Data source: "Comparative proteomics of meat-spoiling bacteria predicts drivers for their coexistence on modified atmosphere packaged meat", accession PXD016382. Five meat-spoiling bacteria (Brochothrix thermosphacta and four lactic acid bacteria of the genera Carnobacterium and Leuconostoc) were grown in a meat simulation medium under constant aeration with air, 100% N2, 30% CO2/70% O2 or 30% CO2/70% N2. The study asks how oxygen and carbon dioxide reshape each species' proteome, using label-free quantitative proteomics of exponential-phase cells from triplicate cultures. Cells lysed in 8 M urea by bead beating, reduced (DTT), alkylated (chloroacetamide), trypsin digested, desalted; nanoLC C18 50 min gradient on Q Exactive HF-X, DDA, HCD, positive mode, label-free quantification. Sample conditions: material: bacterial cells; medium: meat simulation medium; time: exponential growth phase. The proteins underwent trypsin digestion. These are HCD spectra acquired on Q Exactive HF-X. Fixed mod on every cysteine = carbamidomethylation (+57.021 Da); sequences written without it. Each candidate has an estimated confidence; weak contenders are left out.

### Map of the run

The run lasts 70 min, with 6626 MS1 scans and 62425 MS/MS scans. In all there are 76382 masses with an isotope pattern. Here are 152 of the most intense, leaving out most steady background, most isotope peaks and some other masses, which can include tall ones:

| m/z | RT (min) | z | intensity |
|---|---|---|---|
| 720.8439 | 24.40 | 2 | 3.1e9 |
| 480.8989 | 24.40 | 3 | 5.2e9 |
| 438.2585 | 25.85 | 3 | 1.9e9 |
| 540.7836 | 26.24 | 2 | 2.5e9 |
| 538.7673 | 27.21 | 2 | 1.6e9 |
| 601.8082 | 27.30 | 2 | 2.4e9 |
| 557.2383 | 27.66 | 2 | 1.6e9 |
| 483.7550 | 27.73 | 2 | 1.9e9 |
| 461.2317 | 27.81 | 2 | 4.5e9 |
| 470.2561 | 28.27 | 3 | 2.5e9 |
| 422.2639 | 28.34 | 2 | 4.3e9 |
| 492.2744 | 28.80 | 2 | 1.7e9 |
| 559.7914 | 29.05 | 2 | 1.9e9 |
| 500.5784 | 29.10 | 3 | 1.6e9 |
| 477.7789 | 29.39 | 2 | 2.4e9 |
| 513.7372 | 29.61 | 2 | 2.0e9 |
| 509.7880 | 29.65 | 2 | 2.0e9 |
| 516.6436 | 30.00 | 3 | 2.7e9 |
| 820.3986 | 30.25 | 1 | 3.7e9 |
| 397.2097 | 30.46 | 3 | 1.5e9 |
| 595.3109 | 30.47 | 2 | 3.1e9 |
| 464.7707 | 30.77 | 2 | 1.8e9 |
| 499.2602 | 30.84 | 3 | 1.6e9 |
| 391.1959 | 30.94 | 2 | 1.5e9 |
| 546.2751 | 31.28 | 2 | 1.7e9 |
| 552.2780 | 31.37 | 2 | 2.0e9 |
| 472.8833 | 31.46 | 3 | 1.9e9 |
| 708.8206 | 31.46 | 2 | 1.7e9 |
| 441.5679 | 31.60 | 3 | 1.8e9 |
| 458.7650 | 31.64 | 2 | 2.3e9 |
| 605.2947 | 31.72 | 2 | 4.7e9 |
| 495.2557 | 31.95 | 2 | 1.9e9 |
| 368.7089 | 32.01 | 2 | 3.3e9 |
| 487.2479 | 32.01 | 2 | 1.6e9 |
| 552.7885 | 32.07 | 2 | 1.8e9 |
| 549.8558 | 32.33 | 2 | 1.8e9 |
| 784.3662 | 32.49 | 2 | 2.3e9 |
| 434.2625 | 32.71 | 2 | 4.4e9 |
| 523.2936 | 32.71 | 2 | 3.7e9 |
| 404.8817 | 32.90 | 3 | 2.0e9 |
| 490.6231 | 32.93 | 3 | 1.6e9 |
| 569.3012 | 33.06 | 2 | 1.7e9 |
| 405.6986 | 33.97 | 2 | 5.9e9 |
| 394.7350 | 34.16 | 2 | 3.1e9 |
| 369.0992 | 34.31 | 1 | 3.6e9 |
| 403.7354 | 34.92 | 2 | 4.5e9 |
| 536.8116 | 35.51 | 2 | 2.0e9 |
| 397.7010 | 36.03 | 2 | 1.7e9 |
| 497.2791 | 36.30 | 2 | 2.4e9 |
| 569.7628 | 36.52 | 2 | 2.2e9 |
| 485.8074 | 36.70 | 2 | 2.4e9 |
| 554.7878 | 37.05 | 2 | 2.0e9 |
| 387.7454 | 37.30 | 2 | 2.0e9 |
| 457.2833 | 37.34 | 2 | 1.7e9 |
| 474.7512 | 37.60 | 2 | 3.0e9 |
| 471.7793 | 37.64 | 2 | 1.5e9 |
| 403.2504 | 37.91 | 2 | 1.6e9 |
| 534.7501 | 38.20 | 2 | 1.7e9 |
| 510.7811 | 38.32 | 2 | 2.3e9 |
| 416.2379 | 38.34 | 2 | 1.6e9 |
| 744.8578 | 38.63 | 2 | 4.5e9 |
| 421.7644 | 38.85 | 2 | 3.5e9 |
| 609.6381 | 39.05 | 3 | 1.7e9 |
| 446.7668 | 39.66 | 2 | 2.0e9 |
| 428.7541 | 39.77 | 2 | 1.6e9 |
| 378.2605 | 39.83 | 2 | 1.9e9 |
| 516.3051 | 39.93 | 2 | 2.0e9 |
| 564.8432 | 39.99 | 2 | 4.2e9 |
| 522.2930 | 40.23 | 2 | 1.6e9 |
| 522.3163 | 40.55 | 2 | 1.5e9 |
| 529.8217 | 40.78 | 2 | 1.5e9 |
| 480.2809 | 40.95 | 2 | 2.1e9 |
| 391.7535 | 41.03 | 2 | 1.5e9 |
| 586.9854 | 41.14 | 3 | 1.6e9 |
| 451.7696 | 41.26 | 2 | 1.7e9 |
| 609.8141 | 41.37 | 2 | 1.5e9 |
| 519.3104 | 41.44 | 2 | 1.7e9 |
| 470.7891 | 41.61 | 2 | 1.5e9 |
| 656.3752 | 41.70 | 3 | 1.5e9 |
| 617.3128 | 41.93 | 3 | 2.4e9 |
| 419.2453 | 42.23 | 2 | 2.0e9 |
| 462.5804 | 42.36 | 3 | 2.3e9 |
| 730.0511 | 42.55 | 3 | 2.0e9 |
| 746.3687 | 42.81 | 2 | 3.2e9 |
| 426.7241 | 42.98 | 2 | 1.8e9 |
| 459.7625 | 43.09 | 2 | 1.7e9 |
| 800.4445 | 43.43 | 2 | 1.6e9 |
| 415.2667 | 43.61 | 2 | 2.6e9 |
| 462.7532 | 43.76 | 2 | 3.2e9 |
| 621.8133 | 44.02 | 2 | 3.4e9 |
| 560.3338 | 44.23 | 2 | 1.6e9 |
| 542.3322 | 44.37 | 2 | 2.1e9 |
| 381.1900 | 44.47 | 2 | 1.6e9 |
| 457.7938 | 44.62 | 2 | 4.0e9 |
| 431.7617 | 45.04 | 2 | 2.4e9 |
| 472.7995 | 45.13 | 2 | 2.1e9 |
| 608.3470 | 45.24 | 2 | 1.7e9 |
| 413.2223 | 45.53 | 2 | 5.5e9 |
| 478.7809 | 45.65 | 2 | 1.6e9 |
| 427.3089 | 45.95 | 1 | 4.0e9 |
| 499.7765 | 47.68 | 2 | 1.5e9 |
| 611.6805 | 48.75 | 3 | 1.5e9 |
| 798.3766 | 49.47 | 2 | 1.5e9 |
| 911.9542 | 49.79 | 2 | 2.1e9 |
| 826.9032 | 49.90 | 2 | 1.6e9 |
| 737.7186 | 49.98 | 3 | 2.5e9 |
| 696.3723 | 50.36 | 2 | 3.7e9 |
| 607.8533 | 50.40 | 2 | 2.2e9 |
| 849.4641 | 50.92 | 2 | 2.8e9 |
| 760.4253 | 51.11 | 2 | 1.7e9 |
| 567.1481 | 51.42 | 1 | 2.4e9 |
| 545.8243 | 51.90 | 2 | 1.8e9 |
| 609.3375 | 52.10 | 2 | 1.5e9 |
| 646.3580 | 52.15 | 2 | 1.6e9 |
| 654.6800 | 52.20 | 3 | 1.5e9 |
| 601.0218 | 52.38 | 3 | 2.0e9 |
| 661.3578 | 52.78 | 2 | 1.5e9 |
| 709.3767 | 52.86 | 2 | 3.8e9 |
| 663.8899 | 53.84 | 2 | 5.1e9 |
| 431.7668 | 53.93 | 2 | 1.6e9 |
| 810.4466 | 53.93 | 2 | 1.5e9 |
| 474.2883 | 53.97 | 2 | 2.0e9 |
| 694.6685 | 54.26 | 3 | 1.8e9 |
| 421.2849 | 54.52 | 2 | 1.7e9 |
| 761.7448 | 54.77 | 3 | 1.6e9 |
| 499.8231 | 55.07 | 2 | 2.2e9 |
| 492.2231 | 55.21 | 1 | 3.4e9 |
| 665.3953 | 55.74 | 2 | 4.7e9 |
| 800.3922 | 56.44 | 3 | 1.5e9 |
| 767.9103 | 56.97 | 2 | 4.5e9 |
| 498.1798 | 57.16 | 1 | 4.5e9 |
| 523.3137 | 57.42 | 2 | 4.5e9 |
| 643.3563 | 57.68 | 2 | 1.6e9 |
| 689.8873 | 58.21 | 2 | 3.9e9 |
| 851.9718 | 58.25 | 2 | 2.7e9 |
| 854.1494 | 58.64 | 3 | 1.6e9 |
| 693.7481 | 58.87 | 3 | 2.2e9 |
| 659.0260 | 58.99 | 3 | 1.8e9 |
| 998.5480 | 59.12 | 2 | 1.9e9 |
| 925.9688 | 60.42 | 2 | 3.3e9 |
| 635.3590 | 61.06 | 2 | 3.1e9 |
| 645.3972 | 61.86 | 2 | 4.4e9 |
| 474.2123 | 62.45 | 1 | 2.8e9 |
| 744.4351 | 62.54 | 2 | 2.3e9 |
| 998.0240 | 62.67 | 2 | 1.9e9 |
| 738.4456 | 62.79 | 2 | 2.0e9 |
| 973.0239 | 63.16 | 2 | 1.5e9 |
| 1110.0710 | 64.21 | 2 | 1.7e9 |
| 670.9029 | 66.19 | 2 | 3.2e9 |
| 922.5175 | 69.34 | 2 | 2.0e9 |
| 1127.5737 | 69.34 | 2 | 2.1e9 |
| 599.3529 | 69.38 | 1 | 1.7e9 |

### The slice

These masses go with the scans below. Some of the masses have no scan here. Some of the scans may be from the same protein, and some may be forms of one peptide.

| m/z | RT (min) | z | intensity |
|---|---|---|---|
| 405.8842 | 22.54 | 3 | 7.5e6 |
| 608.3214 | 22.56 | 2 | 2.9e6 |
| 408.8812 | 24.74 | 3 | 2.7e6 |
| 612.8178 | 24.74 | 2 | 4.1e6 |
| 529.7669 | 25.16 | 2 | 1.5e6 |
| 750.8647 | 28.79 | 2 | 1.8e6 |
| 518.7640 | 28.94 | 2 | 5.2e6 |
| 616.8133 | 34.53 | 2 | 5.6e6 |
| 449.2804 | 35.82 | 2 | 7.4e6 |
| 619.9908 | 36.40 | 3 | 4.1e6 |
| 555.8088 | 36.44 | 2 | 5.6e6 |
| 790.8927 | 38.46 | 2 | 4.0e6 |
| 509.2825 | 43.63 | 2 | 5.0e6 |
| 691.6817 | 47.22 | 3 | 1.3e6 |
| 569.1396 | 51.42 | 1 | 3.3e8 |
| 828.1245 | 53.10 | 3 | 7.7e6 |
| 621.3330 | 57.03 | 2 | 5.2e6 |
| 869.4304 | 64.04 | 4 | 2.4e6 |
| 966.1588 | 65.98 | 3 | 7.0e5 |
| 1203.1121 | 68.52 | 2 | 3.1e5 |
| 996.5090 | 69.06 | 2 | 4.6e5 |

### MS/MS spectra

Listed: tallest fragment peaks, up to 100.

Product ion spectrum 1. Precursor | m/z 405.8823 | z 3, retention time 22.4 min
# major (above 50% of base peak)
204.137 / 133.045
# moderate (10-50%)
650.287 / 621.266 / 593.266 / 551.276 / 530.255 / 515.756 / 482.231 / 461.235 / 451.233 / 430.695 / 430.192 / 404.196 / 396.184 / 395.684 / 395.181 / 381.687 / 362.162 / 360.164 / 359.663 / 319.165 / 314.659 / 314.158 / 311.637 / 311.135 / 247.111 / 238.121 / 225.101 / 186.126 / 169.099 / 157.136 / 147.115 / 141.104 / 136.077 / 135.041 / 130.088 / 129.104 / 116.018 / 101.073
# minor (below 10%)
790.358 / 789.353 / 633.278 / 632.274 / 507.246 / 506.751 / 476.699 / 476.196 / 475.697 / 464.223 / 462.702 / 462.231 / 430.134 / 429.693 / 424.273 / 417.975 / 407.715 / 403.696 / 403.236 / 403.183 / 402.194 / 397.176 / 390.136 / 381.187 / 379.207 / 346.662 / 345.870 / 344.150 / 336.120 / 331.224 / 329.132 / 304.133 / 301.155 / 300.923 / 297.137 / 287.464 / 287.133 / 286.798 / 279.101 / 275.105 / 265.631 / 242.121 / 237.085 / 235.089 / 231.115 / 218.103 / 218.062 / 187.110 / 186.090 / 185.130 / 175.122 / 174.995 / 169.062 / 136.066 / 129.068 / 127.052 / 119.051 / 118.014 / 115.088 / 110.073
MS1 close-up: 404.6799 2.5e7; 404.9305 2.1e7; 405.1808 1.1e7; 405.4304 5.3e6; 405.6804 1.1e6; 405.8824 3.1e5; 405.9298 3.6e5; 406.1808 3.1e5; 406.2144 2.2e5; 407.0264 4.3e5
Shortlist:
* LAESPEQERR selected as M+1	85%
* none of these	15%
Protein: Nuclease SbcCD subunit C (RAK27_05725, A0AAW9JS82)
Peak identities:
551.276  y9++
515.756  y8++
451.233  y7++
157.136  a2
101.073  immonium Q
185.130  b2
506.751  y8-H2O++
175.122  y1
407.715  y6++
507.246  y8-NH3++
331.224  y2

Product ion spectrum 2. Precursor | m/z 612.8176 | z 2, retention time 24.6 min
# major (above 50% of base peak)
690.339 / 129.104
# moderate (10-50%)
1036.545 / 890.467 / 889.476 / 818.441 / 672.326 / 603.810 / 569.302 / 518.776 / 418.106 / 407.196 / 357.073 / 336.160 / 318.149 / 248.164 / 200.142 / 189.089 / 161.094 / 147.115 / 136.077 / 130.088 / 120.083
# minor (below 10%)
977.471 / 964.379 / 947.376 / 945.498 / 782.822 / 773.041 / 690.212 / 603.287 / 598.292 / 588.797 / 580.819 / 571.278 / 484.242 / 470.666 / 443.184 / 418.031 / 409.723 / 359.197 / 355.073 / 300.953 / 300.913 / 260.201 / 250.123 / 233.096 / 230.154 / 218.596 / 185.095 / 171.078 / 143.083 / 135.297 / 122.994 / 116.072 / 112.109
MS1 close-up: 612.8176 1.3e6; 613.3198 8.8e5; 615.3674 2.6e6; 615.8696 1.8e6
Shortlist:
* STFAKPSEETK	99%
Protein: Nuclease SbcCD subunit C (RAK27_05725, A0AAW9JS82)
Peak identities:
690.339  y6
129.104  y1-H2O
318.149  b3-H2O
120.083  immonium F
248.164  y2
518.776  y9++
147.115  y1
818.441  y7
889.476  y8
407.196  b4
200.142  int AK
603.810  p-H2O++
336.160  b3
1036.545  y9
189.089  b2
130.088  y1-NH3
161.094  a2
569.302  y10++
672.326  y6-H2O
977.471  b9
171.078  b2-H2O
443.184  int PSEE
359.197  y3-H2O
230.154  y2-H2O
409.723  y7++
185.095  int PS

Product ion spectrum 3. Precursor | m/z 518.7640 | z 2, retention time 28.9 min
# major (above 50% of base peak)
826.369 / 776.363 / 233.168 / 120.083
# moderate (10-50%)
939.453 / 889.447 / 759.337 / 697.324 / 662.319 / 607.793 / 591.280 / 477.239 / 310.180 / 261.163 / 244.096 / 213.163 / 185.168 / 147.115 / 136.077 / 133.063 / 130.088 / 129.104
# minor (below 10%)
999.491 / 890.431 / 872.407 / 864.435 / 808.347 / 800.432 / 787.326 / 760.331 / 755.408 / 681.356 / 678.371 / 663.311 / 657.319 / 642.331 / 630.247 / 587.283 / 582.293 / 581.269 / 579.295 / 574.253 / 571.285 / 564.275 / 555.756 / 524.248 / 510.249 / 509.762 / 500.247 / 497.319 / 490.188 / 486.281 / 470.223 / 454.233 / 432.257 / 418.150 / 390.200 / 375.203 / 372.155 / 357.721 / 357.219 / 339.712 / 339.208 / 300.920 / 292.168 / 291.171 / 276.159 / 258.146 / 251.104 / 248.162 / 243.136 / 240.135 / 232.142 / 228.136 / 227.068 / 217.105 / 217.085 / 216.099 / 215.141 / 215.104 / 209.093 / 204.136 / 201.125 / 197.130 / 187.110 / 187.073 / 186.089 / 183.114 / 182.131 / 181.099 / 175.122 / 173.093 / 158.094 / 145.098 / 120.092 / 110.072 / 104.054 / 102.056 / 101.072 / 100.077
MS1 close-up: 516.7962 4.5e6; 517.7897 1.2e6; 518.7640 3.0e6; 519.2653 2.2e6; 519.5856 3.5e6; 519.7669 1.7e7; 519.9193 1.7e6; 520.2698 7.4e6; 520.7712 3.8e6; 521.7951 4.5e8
Shortlist:
* FLNANSNEK	99%
Protein: Nuclease SbcCD subunit C (RAK27_05725, A0AAW9JS82)
Peak identities:
120.083  immonium F
233.168  a2
776.363  y7
129.104  y1-H2O
147.115  y1
662.319  y6
261.163  b2
244.096  int NE
759.337  y7-NH3
591.280  y5
130.088  y1-NH3
477.239  y4
889.447  y8
258.146  y2-H2O
375.203  b3
509.762  p-H2O++
390.200  y3
102.056  immonium E
216.099  int NE-CO
872.407  b8-H2O
158.094  int NA-CO
186.089  int NA
228.136  int LN
276.159  y2
574.253  y5-NH3
510.249  p-NH3++

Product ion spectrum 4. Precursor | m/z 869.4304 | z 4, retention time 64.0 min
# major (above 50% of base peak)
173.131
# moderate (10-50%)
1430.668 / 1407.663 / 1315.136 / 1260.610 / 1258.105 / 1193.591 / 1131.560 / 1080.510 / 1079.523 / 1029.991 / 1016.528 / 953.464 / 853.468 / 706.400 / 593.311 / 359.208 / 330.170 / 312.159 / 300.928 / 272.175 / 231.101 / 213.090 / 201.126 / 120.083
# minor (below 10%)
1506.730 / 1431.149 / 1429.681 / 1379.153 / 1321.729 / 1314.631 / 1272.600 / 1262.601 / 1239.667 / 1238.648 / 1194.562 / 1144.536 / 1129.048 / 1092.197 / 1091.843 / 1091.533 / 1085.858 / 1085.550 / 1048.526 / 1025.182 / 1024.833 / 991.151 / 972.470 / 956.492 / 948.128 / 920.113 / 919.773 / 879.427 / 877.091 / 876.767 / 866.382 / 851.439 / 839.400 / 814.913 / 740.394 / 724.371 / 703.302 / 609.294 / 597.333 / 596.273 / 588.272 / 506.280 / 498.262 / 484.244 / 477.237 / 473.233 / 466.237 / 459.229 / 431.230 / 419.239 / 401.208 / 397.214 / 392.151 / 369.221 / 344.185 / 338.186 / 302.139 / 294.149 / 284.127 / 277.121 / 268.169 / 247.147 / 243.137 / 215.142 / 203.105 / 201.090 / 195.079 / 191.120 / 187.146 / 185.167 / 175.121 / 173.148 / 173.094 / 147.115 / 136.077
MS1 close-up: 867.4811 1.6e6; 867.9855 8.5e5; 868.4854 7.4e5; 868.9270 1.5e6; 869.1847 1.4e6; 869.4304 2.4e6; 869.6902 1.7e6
Shortlist:
* SIEATLTELEEVVDWEKEVQQYEKEEYR selected as M+2	99%
Protein: Nuclease SbcCD subunit C (RAK27_05725, A0AAW9JS82)
Peak identities:
173.131  a2
201.126  b2
330.170  b3
312.159  b3-H2O
213.090  int TE-H2O
231.101  int TE
1079.523  y16++
1315.136  y20++ iso1
1193.591  y18++
953.464  y22+++
1258.105  y19++
1029.991  y15++
187.146  int TL-CO
215.142  int TL
338.186  y2
1429.681  y22++
972.470  y14++
1314.631  y20++
920.113  y21+++ iso1
1129.048  y17++
302.139  int EAT
284.127  int EAT-H2O
401.208  b4
201.090  int EA
1379.153  y21++
991.151  y23+++
344.185  int LTE
175.121  y1
243.137  int IE
484.244  b5-H2O
136.077  immonium Y
203.105  int TE-CO
1048.526  y25+++
876.767  y20+++
1091.533  y26+++
919.773  y21+++
596.273  y4
1272.600  y9
1144.536  y8
173.094  int AT
724.371  y5
1024.833  y24+++
597.333  b6-H2O
879.427  y13++
473.233  int TELE
814.913  y12++

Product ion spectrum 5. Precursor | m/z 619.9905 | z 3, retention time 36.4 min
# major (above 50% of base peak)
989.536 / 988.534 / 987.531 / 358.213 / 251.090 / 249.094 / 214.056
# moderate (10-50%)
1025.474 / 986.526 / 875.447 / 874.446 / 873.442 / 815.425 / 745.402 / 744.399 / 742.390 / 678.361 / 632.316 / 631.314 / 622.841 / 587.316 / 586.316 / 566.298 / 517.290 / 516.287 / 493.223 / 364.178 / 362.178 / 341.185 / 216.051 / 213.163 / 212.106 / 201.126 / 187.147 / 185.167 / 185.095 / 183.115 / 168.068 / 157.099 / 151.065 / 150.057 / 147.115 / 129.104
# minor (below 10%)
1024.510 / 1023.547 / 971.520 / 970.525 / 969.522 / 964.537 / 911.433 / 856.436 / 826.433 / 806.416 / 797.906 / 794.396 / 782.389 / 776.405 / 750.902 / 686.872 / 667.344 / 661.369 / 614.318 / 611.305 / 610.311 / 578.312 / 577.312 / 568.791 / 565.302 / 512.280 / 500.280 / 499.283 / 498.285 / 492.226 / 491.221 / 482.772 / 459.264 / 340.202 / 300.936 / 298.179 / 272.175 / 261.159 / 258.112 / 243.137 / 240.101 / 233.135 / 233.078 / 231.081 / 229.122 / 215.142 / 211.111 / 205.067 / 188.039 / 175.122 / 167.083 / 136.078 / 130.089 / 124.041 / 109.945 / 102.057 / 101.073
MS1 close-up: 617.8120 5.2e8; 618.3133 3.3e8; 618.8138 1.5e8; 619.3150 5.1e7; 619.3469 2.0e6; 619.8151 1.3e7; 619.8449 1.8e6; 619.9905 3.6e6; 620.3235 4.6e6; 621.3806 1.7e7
Shortlist:
* EVEQQLNQLDKEQTR	90%
Protein: Nuclease SbcCD subunit C (RAK27_05725, A0AAW9JS82)
Peak identities:
201.126  a2
815.425  y13++
622.841  y10++
566.298  y9++
678.361  y11-NH3++
742.390  y12-NH3++
686.872  y11++
102.057  a1
856.436  y14-NH3++
211.111  b2-H2O
101.073  immonium Q
229.122  b2
175.122  y1
750.902  y12++
776.405  y6
806.416  y13-H2O++
661.369  y5
614.318  p-NH3+++

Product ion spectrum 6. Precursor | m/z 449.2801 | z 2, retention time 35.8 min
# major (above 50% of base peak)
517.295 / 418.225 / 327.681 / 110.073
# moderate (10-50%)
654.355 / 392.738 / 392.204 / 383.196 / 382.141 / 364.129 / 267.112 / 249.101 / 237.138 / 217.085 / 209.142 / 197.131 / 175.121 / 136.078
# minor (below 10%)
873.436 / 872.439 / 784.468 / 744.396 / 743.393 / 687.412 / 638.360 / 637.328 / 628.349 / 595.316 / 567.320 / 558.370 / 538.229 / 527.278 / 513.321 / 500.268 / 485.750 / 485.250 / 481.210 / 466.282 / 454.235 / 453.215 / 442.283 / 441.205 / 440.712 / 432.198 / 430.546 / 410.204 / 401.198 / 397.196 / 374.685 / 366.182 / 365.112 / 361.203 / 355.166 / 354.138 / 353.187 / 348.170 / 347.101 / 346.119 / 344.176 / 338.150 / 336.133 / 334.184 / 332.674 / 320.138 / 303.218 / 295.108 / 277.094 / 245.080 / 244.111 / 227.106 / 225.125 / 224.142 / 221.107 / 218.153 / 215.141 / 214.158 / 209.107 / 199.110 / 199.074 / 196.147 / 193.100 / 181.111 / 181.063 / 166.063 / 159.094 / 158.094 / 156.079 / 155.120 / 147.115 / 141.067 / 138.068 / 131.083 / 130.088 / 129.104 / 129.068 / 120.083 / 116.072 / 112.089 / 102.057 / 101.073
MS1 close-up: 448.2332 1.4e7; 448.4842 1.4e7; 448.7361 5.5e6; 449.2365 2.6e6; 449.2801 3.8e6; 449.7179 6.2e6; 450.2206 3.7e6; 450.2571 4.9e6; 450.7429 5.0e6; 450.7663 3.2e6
Shortlist:
* IPEQVLAK	90%
Protein: Nuclease SbcCD subunit C (RAK27_05725, A0AAW9JS82)
Peak identities:
392.738  y7++
129.104  y1-H2O
784.468  y7
102.057  immonium E
147.115  y1
687.412  y6
130.088  y1-NH3
558.370  y5
218.153  y2
567.320  b5
101.073  immonium Q

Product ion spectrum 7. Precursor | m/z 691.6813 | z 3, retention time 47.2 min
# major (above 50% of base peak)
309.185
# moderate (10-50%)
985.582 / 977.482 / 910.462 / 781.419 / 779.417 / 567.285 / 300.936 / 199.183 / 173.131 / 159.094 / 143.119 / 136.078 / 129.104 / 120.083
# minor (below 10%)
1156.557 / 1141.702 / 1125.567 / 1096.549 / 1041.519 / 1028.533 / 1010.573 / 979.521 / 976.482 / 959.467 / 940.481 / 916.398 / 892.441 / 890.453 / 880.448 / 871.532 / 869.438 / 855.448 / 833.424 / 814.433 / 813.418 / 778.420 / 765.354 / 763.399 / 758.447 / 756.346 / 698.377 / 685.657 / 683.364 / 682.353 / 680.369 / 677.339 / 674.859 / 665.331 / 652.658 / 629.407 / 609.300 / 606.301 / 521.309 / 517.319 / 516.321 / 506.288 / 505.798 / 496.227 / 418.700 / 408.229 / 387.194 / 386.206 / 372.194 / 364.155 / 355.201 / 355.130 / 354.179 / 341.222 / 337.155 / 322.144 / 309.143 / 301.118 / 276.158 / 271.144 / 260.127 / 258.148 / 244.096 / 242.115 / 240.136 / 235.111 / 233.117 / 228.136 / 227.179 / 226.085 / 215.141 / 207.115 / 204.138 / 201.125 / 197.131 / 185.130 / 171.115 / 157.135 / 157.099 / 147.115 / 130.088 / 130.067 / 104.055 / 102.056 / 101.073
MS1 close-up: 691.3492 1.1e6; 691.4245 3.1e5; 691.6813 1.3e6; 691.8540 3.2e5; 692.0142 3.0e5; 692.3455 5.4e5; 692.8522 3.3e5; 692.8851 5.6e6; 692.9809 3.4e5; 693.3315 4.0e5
Shortlist:
* LAEKEQNYWETLYQEK selected as M+1	99%
Protein: Nuclease SbcCD subunit C (RAK27_05725, A0AAW9JS82)
Peak identities:
159.094  immonium W
136.078  immonium Y
977.482  b8 iso1
129.104  y1-H2O
781.419  y6
910.462  y7
567.285  y4
147.115  y1
976.482  b8
157.135  a2
813.418  b7
258.148  y2-H2O
185.130  b2
1096.549  y8
130.067  y2-NH3++
680.369  y5
102.056  immonium E
892.441  y7-H2O
130.088  y1-NH3
387.194  y3-NH3
682.353  b6-NH3
276.158  y2
763.399  y6-H2O
959.467  b8-NH3
101.073  immonium Q
386.206  y3-H2O

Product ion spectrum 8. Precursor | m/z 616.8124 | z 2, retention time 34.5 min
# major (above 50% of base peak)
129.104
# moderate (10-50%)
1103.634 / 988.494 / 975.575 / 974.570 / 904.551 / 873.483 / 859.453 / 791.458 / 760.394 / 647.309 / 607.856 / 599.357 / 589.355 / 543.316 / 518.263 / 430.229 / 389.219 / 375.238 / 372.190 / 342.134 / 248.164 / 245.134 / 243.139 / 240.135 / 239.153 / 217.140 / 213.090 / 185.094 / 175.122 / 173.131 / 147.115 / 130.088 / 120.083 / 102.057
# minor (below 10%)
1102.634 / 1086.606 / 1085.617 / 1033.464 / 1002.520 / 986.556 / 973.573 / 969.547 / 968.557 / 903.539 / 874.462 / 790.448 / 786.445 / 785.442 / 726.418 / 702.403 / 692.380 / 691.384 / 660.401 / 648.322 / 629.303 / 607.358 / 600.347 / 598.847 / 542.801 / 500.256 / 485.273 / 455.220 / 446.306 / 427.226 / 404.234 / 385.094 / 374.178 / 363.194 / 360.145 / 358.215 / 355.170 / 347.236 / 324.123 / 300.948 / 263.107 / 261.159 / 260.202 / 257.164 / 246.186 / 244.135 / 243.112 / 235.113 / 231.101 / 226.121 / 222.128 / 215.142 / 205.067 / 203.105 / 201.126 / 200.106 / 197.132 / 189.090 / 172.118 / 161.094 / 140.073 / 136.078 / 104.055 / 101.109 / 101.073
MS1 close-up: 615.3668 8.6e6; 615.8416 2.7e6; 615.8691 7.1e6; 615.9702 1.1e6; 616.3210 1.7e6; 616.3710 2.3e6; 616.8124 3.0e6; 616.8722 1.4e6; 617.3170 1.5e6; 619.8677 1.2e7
Shortlist:
* ETELLEEQNK	99%
Protein: Nuclease SbcCD subunit C (RAK27_05725, A0AAW9JS82)
Peak identities:
129.104  y1-H2O
147.115  y1
760.394  y6
647.309  y5
342.134  b3-H2O
130.088  y1-NH3
213.090  b2-H2O
389.219  y3
873.483  y7
102.057  a1
518.263  y4
372.190  y3-NH3
455.220  b4-H2O
101.073  immonium Q
360.145  b3
203.105  a2
261.159  y2
231.101  b2
1002.520  y8
244.135  y2-NH3
101.109  immonium K
500.256  y4-H2O
629.303  y5-H2O

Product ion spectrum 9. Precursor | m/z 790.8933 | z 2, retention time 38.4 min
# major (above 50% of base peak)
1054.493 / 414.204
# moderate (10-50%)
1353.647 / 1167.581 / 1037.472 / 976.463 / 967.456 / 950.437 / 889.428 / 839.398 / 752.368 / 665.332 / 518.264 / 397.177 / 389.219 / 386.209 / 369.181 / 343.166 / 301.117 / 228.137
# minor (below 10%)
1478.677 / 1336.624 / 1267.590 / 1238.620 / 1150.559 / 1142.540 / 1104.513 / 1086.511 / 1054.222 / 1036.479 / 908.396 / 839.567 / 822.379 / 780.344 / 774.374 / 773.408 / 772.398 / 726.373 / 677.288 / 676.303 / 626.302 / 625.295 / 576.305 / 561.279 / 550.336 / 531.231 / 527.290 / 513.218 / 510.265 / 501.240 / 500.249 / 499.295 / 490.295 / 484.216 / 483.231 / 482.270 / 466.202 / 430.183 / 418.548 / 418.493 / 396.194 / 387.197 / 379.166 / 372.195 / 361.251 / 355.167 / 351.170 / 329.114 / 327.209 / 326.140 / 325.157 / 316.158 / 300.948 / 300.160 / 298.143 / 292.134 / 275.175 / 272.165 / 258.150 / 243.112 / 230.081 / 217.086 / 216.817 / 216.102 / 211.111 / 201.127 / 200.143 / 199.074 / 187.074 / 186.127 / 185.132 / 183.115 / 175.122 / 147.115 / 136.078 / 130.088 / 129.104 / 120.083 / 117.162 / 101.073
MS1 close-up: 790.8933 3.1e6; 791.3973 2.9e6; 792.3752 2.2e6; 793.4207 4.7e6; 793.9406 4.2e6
Shortlist:
* LNDAISQSSFENQK	99%
Protein: Nuclease SbcCD subunit C (RAK27_05725, A0AAW9JS82)
Peak identities:
1054.493  y9
414.204  b4
343.166  b3
839.398  y7
301.117  int NDA
1167.581  y10
228.137  b2
397.177  b4-NH3
389.219  y3
752.368  y6
967.456  y8
518.264  y4
386.209  a4
1353.647  y12
1037.472  y9-NH3
665.332  y5
950.437  y8-NH3
499.295  a5
300.160  int DAI
230.081  int ND
1238.620  y11
129.104  y1-H2O
527.290  b5
147.115  y1
211.111  b2-NH3
1036.479  y9-H2O
183.115  int IS-H2O
326.140  b3-NH3
275.175  y2
185.132  int AI
200.143  a2
396.194  b4-H2O
216.102  int SQ
258.150  y2-NH3
510.265  b5-NH3
272.165  int AIS
187.074  int DA
201.127  int IS
101.073  immonium Q
130.088  y1-NH3
1150.559  y10-NH3
372.195  y3-NH3
501.240  y4-NH3
243.112  int NQ
500.249  y4-H2O
822.379  y7-NH3
325.157  b3-H2O
1336.624  y12-NH3
120.083  immonium F

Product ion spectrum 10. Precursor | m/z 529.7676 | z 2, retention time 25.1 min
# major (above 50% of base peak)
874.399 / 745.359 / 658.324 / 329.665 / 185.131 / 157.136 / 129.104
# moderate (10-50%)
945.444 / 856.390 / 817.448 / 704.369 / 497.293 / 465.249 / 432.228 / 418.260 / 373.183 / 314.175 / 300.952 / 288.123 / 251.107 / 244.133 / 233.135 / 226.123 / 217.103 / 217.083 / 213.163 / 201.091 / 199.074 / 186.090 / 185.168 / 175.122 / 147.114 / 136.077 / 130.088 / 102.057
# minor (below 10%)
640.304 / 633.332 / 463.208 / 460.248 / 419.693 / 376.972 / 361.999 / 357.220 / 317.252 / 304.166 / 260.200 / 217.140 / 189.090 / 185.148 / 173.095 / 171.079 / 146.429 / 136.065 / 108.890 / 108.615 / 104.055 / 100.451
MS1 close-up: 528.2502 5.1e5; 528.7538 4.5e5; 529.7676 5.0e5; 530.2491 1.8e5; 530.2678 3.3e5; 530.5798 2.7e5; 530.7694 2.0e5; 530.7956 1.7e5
Shortlist:
* LAESPEQER	99%
Protein: Nuclease SbcCD subunit C (RAK27_05725, A0AAW9JS82)
Peak identities:
658.324  y5
185.131  b2
874.399  y7
745.359  y6
157.136  a2
329.665  y5++
945.444  y8
201.091  int AE
102.057  immonium E
314.175  b3
199.074  int ES-H2O
856.390  y7-H2O
432.228  y3
175.122  y1
373.183  y6++
217.083  int ES
288.123  int AES
304.166  y2
189.090  int ES-CO
173.095  int AE-CO

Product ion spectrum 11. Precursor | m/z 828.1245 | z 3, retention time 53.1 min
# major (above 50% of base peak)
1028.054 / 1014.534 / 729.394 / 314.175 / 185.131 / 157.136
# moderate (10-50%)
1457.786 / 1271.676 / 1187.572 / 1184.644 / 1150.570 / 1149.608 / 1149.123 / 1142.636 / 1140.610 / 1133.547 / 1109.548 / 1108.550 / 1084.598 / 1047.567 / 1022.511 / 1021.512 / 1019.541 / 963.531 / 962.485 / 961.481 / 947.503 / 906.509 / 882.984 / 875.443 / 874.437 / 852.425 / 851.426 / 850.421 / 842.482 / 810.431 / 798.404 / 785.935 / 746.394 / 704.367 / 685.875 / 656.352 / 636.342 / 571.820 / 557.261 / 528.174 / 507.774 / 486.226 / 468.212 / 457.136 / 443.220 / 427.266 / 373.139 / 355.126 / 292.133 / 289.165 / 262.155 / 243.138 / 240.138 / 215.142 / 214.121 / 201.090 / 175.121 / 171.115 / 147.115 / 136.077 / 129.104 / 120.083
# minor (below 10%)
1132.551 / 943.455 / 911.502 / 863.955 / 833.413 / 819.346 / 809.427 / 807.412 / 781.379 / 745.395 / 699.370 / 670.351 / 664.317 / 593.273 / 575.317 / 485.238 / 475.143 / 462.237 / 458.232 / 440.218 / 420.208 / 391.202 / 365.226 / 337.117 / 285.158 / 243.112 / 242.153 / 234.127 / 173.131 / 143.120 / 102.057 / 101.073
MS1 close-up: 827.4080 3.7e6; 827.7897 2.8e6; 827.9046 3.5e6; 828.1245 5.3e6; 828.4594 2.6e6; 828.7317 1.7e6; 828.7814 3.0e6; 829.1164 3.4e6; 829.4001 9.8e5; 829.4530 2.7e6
Shortlist:
* IAELENQLLSVEKPNVEIAESR selected as M+1	99%
Protein: Nuclease SbcCD subunit C (RAK27_05725, A0AAW9JS82)
Peak identities:
185.131  b2
314.175  b3
1014.534  y9
157.136  a2
1028.054  y18++
729.394  y13++
963.531  y17++
785.935  y14++
842.482  y15++
1149.123  y20++
1084.598  y19++
175.121  y1
1184.644  y21++
243.138  int EL
214.121  int NV
201.090  int AE
443.220  int AELE
215.142  int EL-CO
262.155  y2
571.820  y10++
1271.676  y11
704.367  y6
1457.786  y13
486.226  int ELEN
798.404  b7
906.509  y16++
507.774  y9++
685.875  y12++
636.342  y11++
1142.636  y10
1019.541  y18-NH3++
1140.610  y20-NH3++
427.266  b4
440.218  int PNVE
102.057  immonium E
670.351  b6
781.379  b7-NH3
462.237  y4
391.202  y3
101.073  immonium Q
575.317  y5
243.112  int NQ
911.502  b8
242.153  int QL

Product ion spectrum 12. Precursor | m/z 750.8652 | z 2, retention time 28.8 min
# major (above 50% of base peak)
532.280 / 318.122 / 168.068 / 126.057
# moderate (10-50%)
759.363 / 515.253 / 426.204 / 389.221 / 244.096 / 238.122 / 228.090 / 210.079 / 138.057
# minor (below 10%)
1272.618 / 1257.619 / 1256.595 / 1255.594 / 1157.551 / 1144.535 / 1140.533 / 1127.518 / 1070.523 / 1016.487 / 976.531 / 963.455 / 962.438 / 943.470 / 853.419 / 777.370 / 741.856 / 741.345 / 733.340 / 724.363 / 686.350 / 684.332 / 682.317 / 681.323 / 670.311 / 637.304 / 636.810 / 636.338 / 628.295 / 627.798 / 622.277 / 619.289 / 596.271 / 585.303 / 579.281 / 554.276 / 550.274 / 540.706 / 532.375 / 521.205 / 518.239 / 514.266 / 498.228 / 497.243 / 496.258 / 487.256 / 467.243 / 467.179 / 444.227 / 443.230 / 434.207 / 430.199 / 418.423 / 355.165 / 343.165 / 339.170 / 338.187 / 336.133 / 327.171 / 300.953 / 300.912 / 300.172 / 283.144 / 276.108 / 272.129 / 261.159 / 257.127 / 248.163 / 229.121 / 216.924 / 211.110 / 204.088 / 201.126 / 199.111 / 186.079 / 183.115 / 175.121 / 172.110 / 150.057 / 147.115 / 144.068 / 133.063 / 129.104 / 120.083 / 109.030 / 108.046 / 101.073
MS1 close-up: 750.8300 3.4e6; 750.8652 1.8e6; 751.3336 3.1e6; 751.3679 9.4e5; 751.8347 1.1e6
Shortlist:
* EVQQYEKEEYR	90%
Protein: Nuclease SbcCD subunit C (RAK27_05725, A0AAW9JS82)
Peak identities:
741.856  p-H2O++
338.187  y2
628.295  y9-NH3++
1016.487  y7
201.126  a2
853.419  y6
627.798  y9-H2O++
636.810  y9++
724.363  y5
339.170  b3-H2O
101.073  immonium Q
1144.535  y8
229.121  b2
686.350  y10++
596.271  y4
175.121  y1
211.110  b2-H2O
444.227  b7-H2O++
1255.594  y9-NH3
1272.618  y9
1127.518  y8-NH3
Further peaks fit a co-eluting peptide: DQVSQDEIAHETK, 2+, precursor 750.36. Ions: y1 147.115, b2 244.096, y2 248.163, b3 343.165, b4 430.199, y4 514.266, y5 585.303, y9 1070.523

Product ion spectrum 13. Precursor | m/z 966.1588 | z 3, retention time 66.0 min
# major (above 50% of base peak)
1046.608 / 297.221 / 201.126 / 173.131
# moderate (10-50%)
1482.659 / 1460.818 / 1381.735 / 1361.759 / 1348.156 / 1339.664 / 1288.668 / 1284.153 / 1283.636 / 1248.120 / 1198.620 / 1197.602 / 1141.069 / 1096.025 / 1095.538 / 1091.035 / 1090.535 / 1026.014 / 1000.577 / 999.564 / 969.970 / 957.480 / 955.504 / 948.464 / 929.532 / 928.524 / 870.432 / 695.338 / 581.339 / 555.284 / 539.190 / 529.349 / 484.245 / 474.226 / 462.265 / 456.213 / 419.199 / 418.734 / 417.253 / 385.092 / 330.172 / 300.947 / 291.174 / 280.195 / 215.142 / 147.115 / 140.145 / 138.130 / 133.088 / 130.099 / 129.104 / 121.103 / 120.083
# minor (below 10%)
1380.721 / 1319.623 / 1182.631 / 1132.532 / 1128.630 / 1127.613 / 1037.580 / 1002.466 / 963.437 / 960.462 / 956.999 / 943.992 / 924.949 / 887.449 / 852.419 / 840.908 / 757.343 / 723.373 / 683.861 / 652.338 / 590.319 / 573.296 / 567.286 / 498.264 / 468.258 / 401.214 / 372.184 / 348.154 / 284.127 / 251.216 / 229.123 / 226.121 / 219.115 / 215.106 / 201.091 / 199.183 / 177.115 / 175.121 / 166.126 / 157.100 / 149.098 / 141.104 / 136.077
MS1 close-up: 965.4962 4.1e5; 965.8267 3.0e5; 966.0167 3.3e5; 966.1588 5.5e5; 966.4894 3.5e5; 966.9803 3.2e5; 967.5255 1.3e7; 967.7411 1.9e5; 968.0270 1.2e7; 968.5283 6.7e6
Shortlist:
* SIEATLTELEEVVDWEKEVQQYEK selected as M+1	90%
Protein: Nuclease SbcCD subunit C (RAK27_05725, A0AAW9JS82)
Peak identities:
173.131  a2
201.126  b2
1141.069  y18++
1091.035  y17++ iso1
1198.620  b11-H2O
330.172  b3
1248.120  y20++
1283.636  y21++
129.104  y1-H2O
1348.156  y22++
1197.602  y19++
484.245  b5-H2O
695.338  y5
1026.014  y16++
147.115  y1
1339.664  y22-NH3++
1090.535  y17++
960.462  y15-H2O++
136.077  immonium Y
1132.532  y18-NH3++
401.214  b4
567.286  y4

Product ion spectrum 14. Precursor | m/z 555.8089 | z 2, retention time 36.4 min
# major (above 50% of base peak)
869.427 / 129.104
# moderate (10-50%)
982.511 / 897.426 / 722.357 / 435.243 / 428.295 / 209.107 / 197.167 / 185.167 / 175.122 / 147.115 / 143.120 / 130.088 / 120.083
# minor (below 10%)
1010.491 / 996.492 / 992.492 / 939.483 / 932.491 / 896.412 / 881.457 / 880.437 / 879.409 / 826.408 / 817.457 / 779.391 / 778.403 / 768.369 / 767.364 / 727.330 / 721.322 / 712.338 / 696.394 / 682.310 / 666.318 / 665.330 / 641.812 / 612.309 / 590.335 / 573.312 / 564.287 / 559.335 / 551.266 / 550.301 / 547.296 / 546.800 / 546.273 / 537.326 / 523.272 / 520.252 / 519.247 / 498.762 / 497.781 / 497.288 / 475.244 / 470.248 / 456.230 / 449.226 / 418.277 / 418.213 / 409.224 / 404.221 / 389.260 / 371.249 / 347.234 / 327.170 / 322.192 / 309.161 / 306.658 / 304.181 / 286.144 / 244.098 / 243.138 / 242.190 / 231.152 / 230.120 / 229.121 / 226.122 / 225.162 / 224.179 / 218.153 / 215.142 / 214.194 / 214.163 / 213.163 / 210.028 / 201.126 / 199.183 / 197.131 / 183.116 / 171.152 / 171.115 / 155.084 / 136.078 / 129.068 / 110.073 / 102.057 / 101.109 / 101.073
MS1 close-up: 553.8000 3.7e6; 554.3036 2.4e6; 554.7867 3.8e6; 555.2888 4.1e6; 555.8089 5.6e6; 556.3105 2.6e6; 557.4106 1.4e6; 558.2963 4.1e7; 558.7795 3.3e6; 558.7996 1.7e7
Shortlist:
* KLFGTEPYR	99%
Protein: Nuclease SbcCD subunit C (RAK27_05725, A0AAW9JS82)
Peak identities:
869.427  y7
982.511  y8
722.357  y6
120.083  immonium F
175.122  y1
435.243  y3
242.190  b2
547.296  p-NH3++
665.330  y5
136.078  immonium Y
546.800  p-H2O++
224.179  b2-H2O
101.109  a1
225.162  b2-NH3
418.213  y3-NH3
371.249  b3-H2O
546.273  y4-H2O
389.260  b3
564.287  y4
102.057  immonium E
214.194  a2

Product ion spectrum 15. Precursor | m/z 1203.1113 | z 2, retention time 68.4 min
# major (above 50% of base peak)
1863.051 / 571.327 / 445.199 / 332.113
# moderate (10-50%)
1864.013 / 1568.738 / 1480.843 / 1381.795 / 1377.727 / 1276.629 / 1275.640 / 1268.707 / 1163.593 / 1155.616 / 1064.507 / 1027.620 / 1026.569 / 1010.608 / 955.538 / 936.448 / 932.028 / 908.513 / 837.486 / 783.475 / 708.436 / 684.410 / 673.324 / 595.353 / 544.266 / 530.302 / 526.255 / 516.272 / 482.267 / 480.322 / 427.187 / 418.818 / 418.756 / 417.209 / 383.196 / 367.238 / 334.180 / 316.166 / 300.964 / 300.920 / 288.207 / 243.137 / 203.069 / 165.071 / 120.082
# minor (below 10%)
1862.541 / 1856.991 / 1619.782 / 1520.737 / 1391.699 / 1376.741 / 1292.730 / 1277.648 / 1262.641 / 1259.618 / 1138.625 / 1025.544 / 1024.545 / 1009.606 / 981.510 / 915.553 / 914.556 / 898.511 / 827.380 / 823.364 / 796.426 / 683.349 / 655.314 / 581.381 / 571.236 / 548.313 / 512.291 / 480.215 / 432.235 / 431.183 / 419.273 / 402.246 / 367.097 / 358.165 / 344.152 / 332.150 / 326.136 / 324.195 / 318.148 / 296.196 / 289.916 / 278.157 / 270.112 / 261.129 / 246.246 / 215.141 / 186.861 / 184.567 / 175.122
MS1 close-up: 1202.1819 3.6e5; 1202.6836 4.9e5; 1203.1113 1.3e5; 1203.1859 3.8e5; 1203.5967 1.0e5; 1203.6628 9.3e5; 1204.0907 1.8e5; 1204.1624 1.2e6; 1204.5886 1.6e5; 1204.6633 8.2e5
Shortlist:
* TTEVNQIVEEVVQLEDEQFR	90%
Protein: Nuclease SbcCD subunit C (RAK27_05725, A0AAW9JS82)
Peak identities:
1064.507  y8
1163.593  y9
936.448  y7
120.082  immonium F
673.324  b6
175.122  y1
1391.699  y11
1520.737  y12
1619.782  y13
332.150  b3
1262.641  y10
823.364  y6
655.314  b6-H2O

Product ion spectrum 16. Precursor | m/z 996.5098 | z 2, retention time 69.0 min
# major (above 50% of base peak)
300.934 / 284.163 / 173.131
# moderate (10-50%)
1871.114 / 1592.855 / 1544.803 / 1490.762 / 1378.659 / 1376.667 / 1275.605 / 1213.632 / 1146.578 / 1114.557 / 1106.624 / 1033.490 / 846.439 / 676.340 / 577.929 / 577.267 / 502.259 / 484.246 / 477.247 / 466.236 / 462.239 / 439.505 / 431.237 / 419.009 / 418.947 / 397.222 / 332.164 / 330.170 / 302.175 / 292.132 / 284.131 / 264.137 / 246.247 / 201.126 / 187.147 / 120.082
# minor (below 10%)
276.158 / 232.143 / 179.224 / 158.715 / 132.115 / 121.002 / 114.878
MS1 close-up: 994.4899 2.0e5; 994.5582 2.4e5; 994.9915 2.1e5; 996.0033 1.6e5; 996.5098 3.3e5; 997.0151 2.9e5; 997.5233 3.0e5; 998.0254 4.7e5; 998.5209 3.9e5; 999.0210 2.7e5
Shortlist:
* SIEATLTELEEVVDWEK selected as M+1	99%
Protein: Nuclease SbcCD subunit C (RAK27_05725, A0AAW9JS82)
Peak identities:
173.131  a2
577.267  y4
1376.667  y11
201.126  b2
330.170  b3
1275.605  y10
1033.490  y8
484.246  b5-H2O
676.340  y5
302.175  a3
1146.578  y9
462.239  y3
502.259  b5
276.158  y2

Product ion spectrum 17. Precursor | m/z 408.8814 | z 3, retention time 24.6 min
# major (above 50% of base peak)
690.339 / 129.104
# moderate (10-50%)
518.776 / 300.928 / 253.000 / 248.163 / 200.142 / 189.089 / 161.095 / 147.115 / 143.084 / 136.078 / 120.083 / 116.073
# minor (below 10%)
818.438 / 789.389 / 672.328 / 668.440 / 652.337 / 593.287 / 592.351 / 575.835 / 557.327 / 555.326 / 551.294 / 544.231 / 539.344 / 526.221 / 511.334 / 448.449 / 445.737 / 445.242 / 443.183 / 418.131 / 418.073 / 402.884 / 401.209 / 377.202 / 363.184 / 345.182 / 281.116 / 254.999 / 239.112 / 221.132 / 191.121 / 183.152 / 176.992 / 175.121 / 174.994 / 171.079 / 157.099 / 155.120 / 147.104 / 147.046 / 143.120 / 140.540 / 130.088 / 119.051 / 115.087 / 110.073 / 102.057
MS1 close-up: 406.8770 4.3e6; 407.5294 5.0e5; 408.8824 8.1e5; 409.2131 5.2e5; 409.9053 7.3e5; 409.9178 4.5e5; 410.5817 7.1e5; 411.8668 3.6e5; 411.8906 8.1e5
The same neutral mass as scan 2, in a different charge state and at about the same time. Shared peaks include scan 2's b2, y1, y2, y6, y7 and y9++.
Shortlist:
* STFAKPSEETK	99%
Protein: Nuclease SbcCD subunit C (RAK27_05725, A0AAW9JS82)
Peak identities:
129.104  y1-H2O
690.339  y6
116.073  y2-NH3++
161.095  a2
120.083  immonium F
518.776  y9++
189.089  b2
200.142  int AK
248.163  y2
147.115  y1
130.088  y1-NH3
102.057  immonium E
818.438  y7
445.242  y8++
443.183  int PSEE
672.328  y6-H2O
593.287  y5
401.209  y7-NH3++
171.079  b2-H2O
544.231  int PSEET

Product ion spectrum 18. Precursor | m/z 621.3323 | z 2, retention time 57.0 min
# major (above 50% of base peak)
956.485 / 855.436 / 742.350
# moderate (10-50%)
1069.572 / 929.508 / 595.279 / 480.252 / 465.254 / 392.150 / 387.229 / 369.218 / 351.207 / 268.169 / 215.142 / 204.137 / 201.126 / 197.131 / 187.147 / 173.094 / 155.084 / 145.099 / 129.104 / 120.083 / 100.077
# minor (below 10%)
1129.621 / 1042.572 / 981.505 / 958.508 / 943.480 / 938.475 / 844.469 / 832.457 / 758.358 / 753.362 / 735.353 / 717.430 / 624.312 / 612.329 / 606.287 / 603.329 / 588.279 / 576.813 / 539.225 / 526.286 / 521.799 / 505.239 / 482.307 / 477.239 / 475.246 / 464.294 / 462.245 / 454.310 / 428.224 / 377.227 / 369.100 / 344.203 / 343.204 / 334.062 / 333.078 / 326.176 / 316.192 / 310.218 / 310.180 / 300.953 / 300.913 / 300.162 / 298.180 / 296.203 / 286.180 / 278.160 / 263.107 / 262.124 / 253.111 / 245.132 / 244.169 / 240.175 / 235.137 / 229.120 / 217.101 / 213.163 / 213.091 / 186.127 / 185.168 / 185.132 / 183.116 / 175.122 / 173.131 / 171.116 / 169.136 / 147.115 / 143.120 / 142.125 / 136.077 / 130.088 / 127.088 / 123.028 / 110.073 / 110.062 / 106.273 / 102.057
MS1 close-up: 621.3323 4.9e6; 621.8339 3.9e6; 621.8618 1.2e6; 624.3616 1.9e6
Shortlist:
* ATITIFDEFGK	99%
Protein: Nuclease SbcCD subunit C (RAK27_05725, A0AAW9JS82)
Peak identities:
956.485  y8
742.350  y6
855.436  y7
351.207  y3
268.169  b3-H2O
369.218  b4-H2O
187.147  int TI-CO
173.094  b2
215.142  int TI
120.083  immonium F
145.099  a2
1069.572  y9
595.279  y5
480.252  y4
204.137  y2
387.229  b4
392.150  int FDE
129.104  y1-H2O
197.131  int TI-H2O
155.084  b2-H2O
147.115  y1
298.180  int TIT-H2O
286.180  b3
482.307  b5-H2O
462.245  y4-H2O
263.107  int FD
505.239  int IFDE
612.329  p-H2O++
316.192  int TIT
539.225  int FDEF
186.127  y2-H2O
938.475  y8-H2O
477.239  int TIFD
130.088  y1-NH3
428.224  y7++
526.286  y9-H2O++
576.813  y10-H2O++
102.057  immonium E

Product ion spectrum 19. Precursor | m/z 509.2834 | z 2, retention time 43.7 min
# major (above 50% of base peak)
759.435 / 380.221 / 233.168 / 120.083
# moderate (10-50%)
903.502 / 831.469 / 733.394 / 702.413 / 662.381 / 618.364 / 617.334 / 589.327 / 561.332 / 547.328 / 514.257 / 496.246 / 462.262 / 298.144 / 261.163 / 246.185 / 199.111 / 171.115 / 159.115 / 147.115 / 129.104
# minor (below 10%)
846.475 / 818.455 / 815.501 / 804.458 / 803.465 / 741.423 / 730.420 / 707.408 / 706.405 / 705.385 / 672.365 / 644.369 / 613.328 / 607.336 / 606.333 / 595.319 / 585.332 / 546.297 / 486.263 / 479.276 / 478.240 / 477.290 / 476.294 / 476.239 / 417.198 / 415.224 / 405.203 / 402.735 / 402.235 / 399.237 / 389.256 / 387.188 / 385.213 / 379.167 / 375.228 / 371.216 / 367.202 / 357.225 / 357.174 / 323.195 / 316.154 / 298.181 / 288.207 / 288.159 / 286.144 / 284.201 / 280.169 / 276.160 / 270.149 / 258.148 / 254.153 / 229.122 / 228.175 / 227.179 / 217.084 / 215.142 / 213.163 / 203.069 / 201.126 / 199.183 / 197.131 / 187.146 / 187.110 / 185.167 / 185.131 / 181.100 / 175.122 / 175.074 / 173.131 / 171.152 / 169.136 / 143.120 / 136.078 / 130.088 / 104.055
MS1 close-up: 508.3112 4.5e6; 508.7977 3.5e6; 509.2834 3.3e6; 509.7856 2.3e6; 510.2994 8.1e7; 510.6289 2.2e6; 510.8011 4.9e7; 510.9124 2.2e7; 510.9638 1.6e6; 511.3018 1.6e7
Shortlist:
* DSLLLAEEK	90%
Protein: Nuclease SbcCD subunit C (RAK27_05725, A0AAW9JS82)
Peak identities:
589.327  y5
702.413  y6
147.115  y1
298.144  b3-H2O
129.104  y1-H2O
316.154  b3
476.239  y4
175.074  a2
130.088  y1-NH3
203.069  b2
276.160  y2
288.159  a3
815.501  y7
387.188  y3-H2O
258.148  y2-H2O
405.203  y3

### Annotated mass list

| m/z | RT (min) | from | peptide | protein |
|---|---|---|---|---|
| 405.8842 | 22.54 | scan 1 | LAESPEQERR selected as M+1 | Nuclease SbcCD subunit C (A0AAW9JS82) |
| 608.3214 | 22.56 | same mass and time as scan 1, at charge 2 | LAESPEQERR selected as M+1 | Nuclease SbcCD subunit C (A0AAW9JS82) |
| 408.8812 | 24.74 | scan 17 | STFAKPSEETK | Nuclease SbcCD subunit C (A0AAW9JS82) |
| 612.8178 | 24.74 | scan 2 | STFAKPSEETK | Nuclease SbcCD subunit C (A0AAW9JS82) |
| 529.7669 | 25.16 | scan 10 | LAESPEQER | Nuclease SbcCD subunit C (A0AAW9JS82) |
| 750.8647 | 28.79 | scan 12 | EVQQYEKEEYR | Nuclease SbcCD subunit C (A0AAW9JS82) |
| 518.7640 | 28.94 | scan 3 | FLNANSNEK | Nuclease SbcCD subunit C (A0AAW9JS82) |
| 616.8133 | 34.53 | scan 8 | ETELLEEQNK | Nuclease SbcCD subunit C (A0AAW9JS82) |
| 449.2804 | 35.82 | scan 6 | IPEQVLAK | Nuclease SbcCD subunit C (A0AAW9JS82) |
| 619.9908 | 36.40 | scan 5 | EVEQQLNQLDKEQTR | Nuclease SbcCD subunit C (A0AAW9JS82) |
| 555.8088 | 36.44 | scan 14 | KLFGTEPYR | Nuclease SbcCD subunit C (A0AAW9JS82) |
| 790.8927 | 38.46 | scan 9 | LNDAISQSSFENQK | Nuclease SbcCD subunit C (A0AAW9JS82) |
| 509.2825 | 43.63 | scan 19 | DSLLLAEEK | Nuclease SbcCD subunit C (A0AAW9JS82) |
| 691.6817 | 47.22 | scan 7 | LAEKEQNYWETLYQEK selected as M+1 | Nuclease SbcCD subunit C (A0AAW9JS82) |
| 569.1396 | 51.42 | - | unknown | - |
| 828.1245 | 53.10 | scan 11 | IAELENQLLSVEKPNVEIAESR selected as M+1 | Nuclease SbcCD subunit C (A0AAW9JS82) |
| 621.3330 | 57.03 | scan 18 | ATITIFDEFGK | Nuclease SbcCD subunit C (A0AAW9JS82) |
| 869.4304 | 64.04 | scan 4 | SIEATLTELEEVVDWEKEVQQYEKEEYR selected as M+2 | Nuclease SbcCD subunit C (A0AAW9JS82) |
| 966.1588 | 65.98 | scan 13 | SIEATLTELEEVVDWEKEVQQYEK selected as M+1 | Nuclease SbcCD subunit C (A0AAW9JS82) |
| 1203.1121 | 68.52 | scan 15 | TTEVNQIVEEVVQLEDEQFR | Nuclease SbcCD subunit C (A0AAW9JS82) |
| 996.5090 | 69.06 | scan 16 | SIEATLTELEEVVDWEK selected as M+1 | Nuclease SbcCD subunit C (A0AAW9JS82) |

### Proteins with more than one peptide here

- Scans 1, 2, 3, 4, 5, 6, 7, 8, 9, 10, 11, 12, 13, 14, 15, 16, 17, 18 and 19: 18 peptides of Nuclease SbcCD subunit C (RAK27_05725, A0AAW9JS82). These scans cover residues 67-77, 94-101, 114-124, 132-151, 164-172, 178-186, 349-374, 438-452, 482-490, 635-644, 754-795 and 800-821 of its 1048 residues.